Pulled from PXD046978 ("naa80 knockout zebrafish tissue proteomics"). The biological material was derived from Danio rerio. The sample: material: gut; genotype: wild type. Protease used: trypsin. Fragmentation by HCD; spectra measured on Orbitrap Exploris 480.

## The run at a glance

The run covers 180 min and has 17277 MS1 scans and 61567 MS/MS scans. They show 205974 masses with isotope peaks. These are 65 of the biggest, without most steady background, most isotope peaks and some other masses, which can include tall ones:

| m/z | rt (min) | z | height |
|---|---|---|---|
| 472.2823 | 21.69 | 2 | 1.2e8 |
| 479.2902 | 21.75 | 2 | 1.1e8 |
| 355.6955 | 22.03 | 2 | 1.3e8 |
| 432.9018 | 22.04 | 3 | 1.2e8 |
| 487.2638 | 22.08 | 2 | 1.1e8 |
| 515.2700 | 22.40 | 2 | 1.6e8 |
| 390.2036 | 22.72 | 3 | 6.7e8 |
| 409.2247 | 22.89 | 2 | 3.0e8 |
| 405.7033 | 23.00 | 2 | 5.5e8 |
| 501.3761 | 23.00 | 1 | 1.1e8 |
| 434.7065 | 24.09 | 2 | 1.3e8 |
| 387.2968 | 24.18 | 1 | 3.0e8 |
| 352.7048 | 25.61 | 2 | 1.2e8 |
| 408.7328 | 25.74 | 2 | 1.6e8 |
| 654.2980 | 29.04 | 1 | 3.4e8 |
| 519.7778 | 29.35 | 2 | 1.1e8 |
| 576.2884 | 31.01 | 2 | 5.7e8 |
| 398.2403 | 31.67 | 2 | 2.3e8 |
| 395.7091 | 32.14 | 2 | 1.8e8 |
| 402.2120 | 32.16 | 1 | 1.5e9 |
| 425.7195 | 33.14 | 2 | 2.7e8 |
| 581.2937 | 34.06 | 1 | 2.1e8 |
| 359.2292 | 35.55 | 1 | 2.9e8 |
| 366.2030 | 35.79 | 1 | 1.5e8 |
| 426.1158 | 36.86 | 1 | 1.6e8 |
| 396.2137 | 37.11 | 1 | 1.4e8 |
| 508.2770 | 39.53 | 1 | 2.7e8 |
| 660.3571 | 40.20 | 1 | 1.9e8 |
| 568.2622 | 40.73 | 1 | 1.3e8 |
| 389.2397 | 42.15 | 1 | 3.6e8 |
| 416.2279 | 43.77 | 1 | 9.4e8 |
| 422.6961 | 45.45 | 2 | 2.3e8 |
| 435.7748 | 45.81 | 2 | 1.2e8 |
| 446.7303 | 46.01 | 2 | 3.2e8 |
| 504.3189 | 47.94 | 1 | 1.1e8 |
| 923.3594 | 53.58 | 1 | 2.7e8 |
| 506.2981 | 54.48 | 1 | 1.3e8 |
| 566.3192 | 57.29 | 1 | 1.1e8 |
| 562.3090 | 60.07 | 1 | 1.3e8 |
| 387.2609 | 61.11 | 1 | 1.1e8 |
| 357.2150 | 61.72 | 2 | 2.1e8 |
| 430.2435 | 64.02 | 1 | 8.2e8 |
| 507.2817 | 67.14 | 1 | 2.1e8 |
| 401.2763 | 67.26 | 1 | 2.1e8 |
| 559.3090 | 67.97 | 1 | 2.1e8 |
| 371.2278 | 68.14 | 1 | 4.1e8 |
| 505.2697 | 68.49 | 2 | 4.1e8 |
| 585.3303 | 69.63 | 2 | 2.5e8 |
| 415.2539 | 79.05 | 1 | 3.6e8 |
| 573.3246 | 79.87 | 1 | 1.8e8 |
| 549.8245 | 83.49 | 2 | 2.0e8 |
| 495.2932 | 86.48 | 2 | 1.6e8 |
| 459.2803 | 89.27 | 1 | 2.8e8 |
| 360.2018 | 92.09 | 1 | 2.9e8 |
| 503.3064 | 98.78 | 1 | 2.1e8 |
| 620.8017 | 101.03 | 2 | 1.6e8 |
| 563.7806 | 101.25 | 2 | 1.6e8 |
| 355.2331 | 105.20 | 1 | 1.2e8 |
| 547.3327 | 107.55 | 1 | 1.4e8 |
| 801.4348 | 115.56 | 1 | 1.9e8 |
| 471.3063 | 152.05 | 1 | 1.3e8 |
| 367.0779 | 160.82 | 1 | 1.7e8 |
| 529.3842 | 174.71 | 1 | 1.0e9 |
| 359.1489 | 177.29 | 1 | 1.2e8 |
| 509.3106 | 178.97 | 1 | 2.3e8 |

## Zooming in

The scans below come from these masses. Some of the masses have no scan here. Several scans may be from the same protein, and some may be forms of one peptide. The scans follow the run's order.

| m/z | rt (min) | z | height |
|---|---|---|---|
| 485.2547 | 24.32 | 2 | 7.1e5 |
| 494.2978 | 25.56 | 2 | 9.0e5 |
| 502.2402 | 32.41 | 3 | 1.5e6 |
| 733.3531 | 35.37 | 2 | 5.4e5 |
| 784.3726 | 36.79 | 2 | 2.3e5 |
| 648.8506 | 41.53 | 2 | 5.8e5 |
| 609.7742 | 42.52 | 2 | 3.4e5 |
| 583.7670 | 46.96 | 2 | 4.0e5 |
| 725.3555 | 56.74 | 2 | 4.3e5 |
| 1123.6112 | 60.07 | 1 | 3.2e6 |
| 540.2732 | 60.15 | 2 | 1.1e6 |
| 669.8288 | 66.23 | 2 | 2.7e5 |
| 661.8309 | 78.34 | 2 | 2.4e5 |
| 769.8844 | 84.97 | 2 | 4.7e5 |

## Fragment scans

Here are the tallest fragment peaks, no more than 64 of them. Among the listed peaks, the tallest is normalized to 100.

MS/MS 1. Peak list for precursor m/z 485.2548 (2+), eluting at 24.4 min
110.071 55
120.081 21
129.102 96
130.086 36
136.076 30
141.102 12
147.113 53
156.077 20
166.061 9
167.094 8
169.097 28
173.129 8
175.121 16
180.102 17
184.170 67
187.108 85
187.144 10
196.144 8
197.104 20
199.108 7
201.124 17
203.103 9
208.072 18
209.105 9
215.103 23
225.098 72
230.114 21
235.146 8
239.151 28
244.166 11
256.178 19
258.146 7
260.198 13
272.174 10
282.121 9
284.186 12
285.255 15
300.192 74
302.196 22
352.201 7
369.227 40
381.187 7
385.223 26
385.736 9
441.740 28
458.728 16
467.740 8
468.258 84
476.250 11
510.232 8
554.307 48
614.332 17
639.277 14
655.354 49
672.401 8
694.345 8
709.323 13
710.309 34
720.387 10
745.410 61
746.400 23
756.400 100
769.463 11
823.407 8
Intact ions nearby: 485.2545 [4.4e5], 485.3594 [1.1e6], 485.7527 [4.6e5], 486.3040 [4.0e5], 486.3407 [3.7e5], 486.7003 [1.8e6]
Likeliest peptide: SHGVEEALK
Assignment confidence: high
Fragment matches: y1 at 147.113, y2 at 260.198, y7 at 745.410, y8 2+ at 441.740, b2 at 225.098, b3 at 282.121, b4 at 381.187, b5 at 510.232, b6 at 639.277, b7 at 710.309, b8 at 823.407, y1-H2O at 129.102, y1-NH3 at 130.086, a2 at 197.104, precursor-H2O 2+ at 476.250, imm. H at 110.071

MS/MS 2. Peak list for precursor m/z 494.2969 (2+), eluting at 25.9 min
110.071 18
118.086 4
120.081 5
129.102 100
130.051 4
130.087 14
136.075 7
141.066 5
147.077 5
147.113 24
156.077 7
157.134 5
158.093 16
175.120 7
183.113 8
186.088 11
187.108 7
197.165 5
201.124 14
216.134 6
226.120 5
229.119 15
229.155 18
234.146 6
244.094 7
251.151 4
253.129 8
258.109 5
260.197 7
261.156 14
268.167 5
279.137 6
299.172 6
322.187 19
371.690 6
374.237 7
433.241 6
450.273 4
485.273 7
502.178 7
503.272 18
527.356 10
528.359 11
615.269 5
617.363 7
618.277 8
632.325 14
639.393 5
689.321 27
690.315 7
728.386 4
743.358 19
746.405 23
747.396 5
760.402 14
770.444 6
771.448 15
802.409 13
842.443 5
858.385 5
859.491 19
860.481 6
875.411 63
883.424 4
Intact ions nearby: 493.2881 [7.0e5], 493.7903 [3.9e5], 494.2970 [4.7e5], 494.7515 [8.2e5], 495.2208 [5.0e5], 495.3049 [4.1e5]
Likeliest peptide: KLEALTNAK
Assignment confidence: high
Fragment matches: y1 at 147.113, y4 at 433.241, y6 at 617.363, y7 at 746.405, y8 at 859.491, b7 at 770.444, y1-H2O at 129.102, y1-NH3 at 130.087, y2-NH3 at 201.124

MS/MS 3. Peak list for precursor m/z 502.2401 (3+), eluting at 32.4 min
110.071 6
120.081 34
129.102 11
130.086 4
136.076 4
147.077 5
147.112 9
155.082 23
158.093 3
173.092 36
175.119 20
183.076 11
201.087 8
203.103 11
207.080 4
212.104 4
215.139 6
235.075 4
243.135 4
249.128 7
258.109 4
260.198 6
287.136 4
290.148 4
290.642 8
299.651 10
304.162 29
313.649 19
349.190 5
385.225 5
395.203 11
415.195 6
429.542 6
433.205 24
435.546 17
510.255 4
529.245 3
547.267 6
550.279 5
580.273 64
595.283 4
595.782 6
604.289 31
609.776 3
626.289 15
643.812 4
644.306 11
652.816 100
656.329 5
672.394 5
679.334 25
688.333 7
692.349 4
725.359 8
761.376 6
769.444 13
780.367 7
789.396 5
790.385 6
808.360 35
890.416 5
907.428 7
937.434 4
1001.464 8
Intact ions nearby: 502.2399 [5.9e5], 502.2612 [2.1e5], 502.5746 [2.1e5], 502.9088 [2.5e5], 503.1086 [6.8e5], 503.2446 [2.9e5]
Likeliest peptide: EAPNREEVFEER
Assignment confidence: high
Fragment matches: y1 at 175.119, y2 at 304.162, y3 at 433.205, y4 at 580.273, y4 2+ at 290.642, y7 at 937.434, y8 2+ at 547.267, y9 2+ at 604.289, y10 2+ at 652.816, y10 3+ at 435.546, y11 2+ at 688.333, b2 at 201.087, y1-NH3 at 158.093, y2-NH3 at 287.136, y3-H2O at 415.195, y9-H2O 2+ at 595.283, y10-H2O 2+ at 643.812, y10-NH3 2+ at 644.306, b2-H2O at 183.076, b5-H2O at 550.279, b7-H2O at 808.360, b8-H2O at 907.428, a2 at 173.092, internal PN at 212.104, internal PNREE at 626.289, internal PNREEV at 725.359, imm. F at 120.081, y9-H2O 2+ M+1 at 595.782

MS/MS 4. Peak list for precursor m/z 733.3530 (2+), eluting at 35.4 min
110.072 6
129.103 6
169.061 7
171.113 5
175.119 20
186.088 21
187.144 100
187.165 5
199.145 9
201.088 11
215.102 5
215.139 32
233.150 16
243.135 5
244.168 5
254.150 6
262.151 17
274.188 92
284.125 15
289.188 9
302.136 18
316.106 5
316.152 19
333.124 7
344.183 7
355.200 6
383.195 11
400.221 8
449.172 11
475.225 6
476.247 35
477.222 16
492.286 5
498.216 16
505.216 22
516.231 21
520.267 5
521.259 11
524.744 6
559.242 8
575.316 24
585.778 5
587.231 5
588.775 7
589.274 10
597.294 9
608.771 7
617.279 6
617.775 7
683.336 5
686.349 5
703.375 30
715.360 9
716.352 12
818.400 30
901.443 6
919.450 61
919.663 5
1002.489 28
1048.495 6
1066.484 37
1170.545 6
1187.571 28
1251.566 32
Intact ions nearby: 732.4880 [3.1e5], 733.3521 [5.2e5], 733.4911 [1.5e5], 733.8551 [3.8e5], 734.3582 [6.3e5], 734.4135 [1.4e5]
Likeliest peptide: TLGQM[+15.9949]TDQVSDVR
Assignment confidence: high
Fragment matches: y1 at 175.119, y2 at 274.188, y4 at 476.247, y5 at 575.316, y6 at 703.375, y7 at 818.400, y8 at 919.450, y9 at 1066.484, y11 at 1251.566, b2 at 215.139, b4 at 400.221, y6-NH3 at 686.349, y8-H2O at 901.443, y9-CH4SO at 1002.489, y9-H2O 2+ at 524.744, y10-H2O 2+ at 588.775, y11-CH4SO at 1187.571, y11-H2O 2+ at 617.279, y11-NH3 2+ at 617.775, b3-H2O at 254.150, b4-NH3 at 383.195, a2 at 187.144, a3 at 244.168, internal LG at 171.113, internal GQ at 186.088, internal DV at 215.102, internal VSD-H2O at 284.125, internal VSD at 302.136, internal GQM[+15.9949] at 333.124, y10-H2O 2+ M+1 at 589.274

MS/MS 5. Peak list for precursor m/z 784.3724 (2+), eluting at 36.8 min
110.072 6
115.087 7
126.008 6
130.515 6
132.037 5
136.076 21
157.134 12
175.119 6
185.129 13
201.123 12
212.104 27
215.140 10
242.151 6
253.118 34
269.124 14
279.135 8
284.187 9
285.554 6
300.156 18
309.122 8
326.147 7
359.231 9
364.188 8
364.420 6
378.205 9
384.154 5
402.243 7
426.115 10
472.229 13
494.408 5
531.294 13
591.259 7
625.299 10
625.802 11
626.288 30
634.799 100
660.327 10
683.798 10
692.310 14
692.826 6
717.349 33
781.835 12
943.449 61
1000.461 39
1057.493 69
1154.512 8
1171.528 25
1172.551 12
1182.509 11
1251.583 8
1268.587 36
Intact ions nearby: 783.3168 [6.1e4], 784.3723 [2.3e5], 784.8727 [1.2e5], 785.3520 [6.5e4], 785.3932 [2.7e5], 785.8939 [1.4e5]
Likeliest peptide: LADPNGGPEGEENIR
Assignment confidence: high
Fragment matches: y1 at 175.119, y3 at 402.243, y4 at 531.294, y5 at 660.327, y6 at 717.349, y8 at 943.449, y8 2+ at 472.229, y9 at 1000.461, y10 at 1057.493, y11 at 1171.528, y12 at 1268.587, y12 2+ at 634.799, y13 2+ at 692.310, b2 at 185.129, b3 at 300.156, b7 at 625.299, y11-NH3 at 1154.512, y12-H2O 2+ at 625.802, y12-NH3 2+ at 626.288, y13-NH3 2+ at 683.798, a2 at 157.134, internal PN at 212.104, internal PNG at 269.124, internal PNGG at 326.147, internal DPNG at 384.154

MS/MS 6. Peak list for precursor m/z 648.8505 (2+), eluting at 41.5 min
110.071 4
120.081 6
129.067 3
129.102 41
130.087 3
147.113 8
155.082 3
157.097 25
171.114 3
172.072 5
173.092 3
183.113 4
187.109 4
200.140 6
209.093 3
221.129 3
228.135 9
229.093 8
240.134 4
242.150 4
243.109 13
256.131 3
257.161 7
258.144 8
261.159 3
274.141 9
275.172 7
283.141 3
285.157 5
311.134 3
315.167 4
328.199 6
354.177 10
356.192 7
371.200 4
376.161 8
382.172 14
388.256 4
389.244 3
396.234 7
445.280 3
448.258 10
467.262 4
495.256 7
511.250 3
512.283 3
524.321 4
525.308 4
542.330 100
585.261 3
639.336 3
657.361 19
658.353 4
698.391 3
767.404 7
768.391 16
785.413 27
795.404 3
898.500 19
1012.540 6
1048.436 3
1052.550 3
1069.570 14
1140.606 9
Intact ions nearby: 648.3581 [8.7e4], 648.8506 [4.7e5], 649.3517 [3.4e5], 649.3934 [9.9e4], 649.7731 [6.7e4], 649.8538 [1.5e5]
Likeliest peptide: GVAGNIQDPGLQK
Assignment confidence: high
Fragment matches: y1 at 147.113, y2 at 275.172, y3 at 388.256, y4 at 445.280, y5 at 542.330, y6 at 657.361, y7 at 785.413, y8 at 898.500, y9 at 1012.540, y10 at 1069.570, y11 at 1140.606, b2 at 157.097, b3 at 228.135, b4 at 285.157, b6 at 512.283, y1-NH3 at 130.087, y2-H2O at 257.161, y2-NH3 at 258.144, y5-NH3 at 525.308, y7-H2O at 767.404, y7-NH3 at 768.391, y10-NH3 at 1052.550, b5-NH3 at 382.172, b6-NH3 at 495.256, a2 at 129.102, a3 at 200.140, internal AG at 129.067, internal PG at 155.082, internal VA at 171.114, internal GN at 172.072, internal IQ at 242.150, internal AGN at 243.109, internal NIQ at 356.192

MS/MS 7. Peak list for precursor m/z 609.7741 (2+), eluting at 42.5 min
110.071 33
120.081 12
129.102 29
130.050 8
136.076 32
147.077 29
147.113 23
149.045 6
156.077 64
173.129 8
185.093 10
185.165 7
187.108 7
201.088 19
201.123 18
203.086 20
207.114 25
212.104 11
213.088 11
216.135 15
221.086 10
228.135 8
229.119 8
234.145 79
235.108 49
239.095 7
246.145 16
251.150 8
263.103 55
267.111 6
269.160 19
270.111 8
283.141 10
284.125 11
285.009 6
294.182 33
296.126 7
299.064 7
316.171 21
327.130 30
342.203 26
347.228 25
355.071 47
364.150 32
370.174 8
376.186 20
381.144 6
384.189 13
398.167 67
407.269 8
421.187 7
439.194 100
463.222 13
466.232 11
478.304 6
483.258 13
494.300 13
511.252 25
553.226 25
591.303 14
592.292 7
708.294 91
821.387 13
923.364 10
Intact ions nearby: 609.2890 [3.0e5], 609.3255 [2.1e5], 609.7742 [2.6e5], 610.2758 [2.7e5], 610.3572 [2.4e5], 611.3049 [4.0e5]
Likeliest peptide: DPNALPGDPGEH
Assignment confidence: high
Fragment matches: y1 at 156.077, y4 at 439.194, y7 at 708.294, y8 at 821.387, b2 at 213.088, b3 at 327.130, b4 at 398.167, b5 at 511.252, y2-H2O at 267.111, y4-H2O at 421.187, b4-NH3 at 381.144, a2 at 185.093, a4 at 370.174, a5 at 483.258, internal PGD at 270.111, internal PNA at 283.141, internal PGE at 284.125, internal PGDPGE at 553.226, imm. H at 110.071

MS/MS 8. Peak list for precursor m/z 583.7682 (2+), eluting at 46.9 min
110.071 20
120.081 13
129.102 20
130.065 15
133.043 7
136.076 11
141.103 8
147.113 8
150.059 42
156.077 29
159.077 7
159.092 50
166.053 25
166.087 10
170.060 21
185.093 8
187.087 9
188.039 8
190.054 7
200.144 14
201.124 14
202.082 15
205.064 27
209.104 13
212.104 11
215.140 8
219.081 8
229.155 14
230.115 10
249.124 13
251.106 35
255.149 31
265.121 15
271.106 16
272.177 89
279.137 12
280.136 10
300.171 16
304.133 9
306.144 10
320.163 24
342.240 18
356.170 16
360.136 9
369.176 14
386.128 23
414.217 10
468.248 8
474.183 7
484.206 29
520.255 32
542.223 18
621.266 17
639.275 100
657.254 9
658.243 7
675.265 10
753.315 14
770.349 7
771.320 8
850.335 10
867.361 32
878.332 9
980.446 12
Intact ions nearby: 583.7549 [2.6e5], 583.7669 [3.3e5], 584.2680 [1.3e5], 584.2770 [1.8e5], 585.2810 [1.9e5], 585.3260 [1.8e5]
Likeliest peptide: WINNPGVDDH
Assignment confidence: high
Fragment matches: y1 at 156.077, y2 at 271.106, y3 at 386.128, y5 at 542.223, y6 at 639.275, y7 at 753.315, y8 at 867.361, y9 at 980.446, b2 at 300.171, b3 at 414.217, y6-H2O at 621.266, y8-NH3 at 850.335, a2 at 272.177, internal PGVD at 369.176, internal PGVDD at 484.206, imm. H at 110.071, imm. W at 159.092

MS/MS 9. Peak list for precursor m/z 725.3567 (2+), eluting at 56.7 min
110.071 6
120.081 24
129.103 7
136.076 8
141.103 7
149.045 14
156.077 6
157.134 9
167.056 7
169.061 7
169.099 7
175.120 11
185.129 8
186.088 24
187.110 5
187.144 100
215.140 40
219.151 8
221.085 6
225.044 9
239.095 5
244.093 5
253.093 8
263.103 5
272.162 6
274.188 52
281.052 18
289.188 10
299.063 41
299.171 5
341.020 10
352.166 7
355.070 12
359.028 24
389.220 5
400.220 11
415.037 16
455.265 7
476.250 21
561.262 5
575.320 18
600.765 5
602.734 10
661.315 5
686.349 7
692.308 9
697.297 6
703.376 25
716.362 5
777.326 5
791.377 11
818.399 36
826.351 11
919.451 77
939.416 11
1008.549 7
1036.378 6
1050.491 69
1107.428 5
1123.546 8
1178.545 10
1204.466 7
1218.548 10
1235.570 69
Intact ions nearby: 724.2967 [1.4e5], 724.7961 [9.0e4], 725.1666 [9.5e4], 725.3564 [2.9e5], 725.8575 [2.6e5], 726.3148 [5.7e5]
Compared with scan 4, the neutral mass is about 15.99 Da lighter. The peaks in common include scan 4's b4, y1, y2, y4, y5, y6, y7 and y8. Shifted by that mass: scan 4's y9 to 1050.491, y11 to 1235.570.
Likeliest peptide: TLGQMTDQVSDVR
Assignment confidence: high
Fragment matches: y1 at 175.120, y2 at 274.188, y3 at 389.220, y4 at 476.250, y5 at 575.320, y6 at 703.376, y7 at 818.399, y8 at 919.451, y9 at 1050.491, y10 at 1178.545, y11 at 1235.570, b2 at 215.140, b3 at 272.162, b4 at 400.220, y6-NH3 at 686.349, y11-NH3 at 1218.548, a2 at 187.144, internal VS-H2O at 169.099, internal GQ at 186.088, internal VS at 187.110, internal DQ at 244.093, internal LGQ at 299.171

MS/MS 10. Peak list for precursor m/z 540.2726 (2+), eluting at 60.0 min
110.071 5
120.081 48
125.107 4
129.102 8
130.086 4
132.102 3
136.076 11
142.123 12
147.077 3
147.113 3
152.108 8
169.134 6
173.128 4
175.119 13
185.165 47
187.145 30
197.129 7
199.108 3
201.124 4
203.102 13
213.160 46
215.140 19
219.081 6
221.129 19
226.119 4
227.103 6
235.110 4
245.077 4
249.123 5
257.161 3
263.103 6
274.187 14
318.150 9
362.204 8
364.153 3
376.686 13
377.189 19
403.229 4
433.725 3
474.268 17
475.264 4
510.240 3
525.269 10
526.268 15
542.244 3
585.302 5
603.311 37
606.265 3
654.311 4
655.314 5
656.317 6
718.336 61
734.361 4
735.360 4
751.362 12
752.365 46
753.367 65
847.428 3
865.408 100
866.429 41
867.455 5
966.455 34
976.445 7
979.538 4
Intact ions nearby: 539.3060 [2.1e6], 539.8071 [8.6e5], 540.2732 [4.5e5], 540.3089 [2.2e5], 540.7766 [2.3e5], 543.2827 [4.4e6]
Likeliest peptide: LTFDEAEVR
Assignment confidence: high
Fragment matches: y1 at 175.119, y2 at 274.187, y3 at 403.229, y4 at 474.268, y5 at 603.311, y6 at 718.336, y7 at 865.408, y8 at 966.455, b2 at 215.140, b3 at 362.204, y2-NH3 at 257.161, y5-H2O at 585.302, b2-H2O at 197.129, a2 at 187.145, internal TF-CO at 221.129, internal FD-CO at 235.110, internal DE at 245.077, internal TF at 249.123, internal FD at 263.103, internal TFD at 364.153, imm. F at 120.081

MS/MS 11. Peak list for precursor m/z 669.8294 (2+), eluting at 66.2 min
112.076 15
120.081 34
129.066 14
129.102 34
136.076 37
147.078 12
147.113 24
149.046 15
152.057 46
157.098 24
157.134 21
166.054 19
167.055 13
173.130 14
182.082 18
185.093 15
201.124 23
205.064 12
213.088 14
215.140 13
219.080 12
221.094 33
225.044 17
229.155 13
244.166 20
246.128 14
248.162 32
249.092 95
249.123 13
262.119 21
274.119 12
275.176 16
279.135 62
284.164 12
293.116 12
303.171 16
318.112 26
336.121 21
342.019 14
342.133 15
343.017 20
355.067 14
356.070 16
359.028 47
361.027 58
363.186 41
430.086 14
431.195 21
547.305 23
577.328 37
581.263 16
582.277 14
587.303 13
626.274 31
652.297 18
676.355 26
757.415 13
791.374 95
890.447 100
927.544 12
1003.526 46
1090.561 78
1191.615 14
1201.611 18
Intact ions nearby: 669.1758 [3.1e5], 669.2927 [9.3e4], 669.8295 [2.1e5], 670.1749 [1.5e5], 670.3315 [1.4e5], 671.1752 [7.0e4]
Likeliest peptide: M[+15.9949]TSLVDEAIDTK
Assignment confidence: high
Fragment matches: y1 at 147.113, y2 at 248.162, y3 at 363.186, y5 at 547.305, y6 at 676.355, y7 at 791.374, y8 at 890.447, y9 at 1003.526, y10 at 1090.561, y11 at 1191.615, b2 at 249.092, b3 at 336.121, y1-H2O at 129.102, y11-H2O 2+ at 587.303, b2-CH4SO at 185.093, b3-H2O at 318.112, b4-H2O at 431.195, a2 at 221.094, internal SL-CO at 173.130, internal SL at 201.124

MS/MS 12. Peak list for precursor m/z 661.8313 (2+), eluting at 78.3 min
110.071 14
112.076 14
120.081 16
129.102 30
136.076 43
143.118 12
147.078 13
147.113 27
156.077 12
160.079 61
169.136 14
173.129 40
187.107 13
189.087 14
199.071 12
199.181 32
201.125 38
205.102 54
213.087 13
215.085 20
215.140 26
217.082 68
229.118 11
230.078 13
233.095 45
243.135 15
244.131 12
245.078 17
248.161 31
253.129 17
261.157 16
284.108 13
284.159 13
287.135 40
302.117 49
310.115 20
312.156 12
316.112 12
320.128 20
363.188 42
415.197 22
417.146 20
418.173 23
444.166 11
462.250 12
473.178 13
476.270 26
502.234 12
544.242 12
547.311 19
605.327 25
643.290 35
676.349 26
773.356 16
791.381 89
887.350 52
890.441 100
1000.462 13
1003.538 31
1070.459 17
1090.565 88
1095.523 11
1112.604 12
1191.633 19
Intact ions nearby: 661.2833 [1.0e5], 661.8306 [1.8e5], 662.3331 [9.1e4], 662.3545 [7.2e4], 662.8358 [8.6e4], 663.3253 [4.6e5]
Relative to scan 11, this peptide measures about 16.00 Da lighter. The peaks in common include that scan's y3, y5, y6, y7, y8, y9, y10 and y11. Moved by the same mass: scan 11's b2 to 233.095, b3 to 320.128.
Likeliest peptide: MTSLVDEAIDTK
Assignment confidence: high
Fragment matches: y1 at 147.113, y2 at 248.161, y3 at 363.188, y4 at 476.270, y5 at 547.311, y6 at 676.349, y7 at 791.381, y8 at 890.441, y9 at 1003.538, y10 at 1090.565, y11 at 1191.633, b2 at 233.095, b3 at 320.128, y1-H2O at 129.102, y7-H2O at 773.356, b2-H2O at 215.085, b3-H2O at 302.117, b4-H2O at 415.197, a2 at 205.102, internal SL-CO at 173.129, internal TS at 189.087, internal DT-H2O at 199.071, internal SL at 201.125, internal DT at 217.082, internal ID at 229.118, internal DE at 245.078, internal DEA at 316.112

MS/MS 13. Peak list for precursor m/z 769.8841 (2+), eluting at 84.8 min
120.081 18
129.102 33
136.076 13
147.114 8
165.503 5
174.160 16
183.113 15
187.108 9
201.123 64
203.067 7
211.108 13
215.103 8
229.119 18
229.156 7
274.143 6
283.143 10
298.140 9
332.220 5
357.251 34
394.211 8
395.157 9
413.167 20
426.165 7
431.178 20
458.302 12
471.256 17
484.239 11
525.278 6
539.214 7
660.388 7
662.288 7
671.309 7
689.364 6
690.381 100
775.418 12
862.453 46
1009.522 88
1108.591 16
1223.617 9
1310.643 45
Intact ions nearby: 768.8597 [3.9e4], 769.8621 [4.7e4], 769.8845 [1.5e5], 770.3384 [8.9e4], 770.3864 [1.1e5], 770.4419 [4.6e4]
Likeliest peptide: EVSDVFSDTTTPIK
Assignment confidence: high
Fragment matches: y1 at 147.114, y3 at 357.251, y4 at 458.302, y6 at 660.388, y7 at 775.418, y8 at 862.453, y9 at 1009.522, y10 at 1108.591, y11 at 1223.617, y12 at 1310.643, b2 at 229.119, b4 at 431.178, y1-H2O at 129.102, b2-H2O at 211.108, b3-H2O at 298.140, b4-H2O at 413.167, a2 at 201.123, internal VS at 187.108, internal SD at 203.067, internal DV at 215.103, imm. F at 120.081

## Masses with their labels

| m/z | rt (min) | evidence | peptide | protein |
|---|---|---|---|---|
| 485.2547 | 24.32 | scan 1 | SHGVEEALK | vcla |
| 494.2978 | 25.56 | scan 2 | KLEALTNAK | vcla |
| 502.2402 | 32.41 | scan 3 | EAPNREEVFEER | vcla |
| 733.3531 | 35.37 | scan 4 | TLGQM[+15.9949]TDQVSDVR | vcla |
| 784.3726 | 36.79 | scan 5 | LADPNGGPEGEENIR | vcla |
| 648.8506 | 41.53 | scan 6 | GVAGNIQDPGLQK | vcla |
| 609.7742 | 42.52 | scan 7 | DPNALPGDPGEH | vcla |
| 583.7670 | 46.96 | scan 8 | WINNPGVDDH | vcla |
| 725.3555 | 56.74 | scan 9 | TLGQMTDQVSDVR | vcla |
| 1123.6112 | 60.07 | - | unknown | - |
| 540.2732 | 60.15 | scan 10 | LTFDEAEVR | vcla |
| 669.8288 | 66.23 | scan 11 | M[+15.9949]TSLVDEAIDTK | vcla |
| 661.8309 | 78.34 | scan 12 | MTSLVDEAIDTK | vcla |
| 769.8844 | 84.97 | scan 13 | EVSDVFSDTTTPIK | vcla |

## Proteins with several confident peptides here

- Scans 1, 2, 3, 4, 5, 6, 7, 8, 9, 10, 11, 12 and 13: 11 peptides of Vinculin (vcla, B3DI32). These scans cover residues 124-132, 220-228, 287-298, 328-340, 374-382, 396-410, 504-513, 595-608, 619-630, 710-721 and 804-816 of its 1131 residues.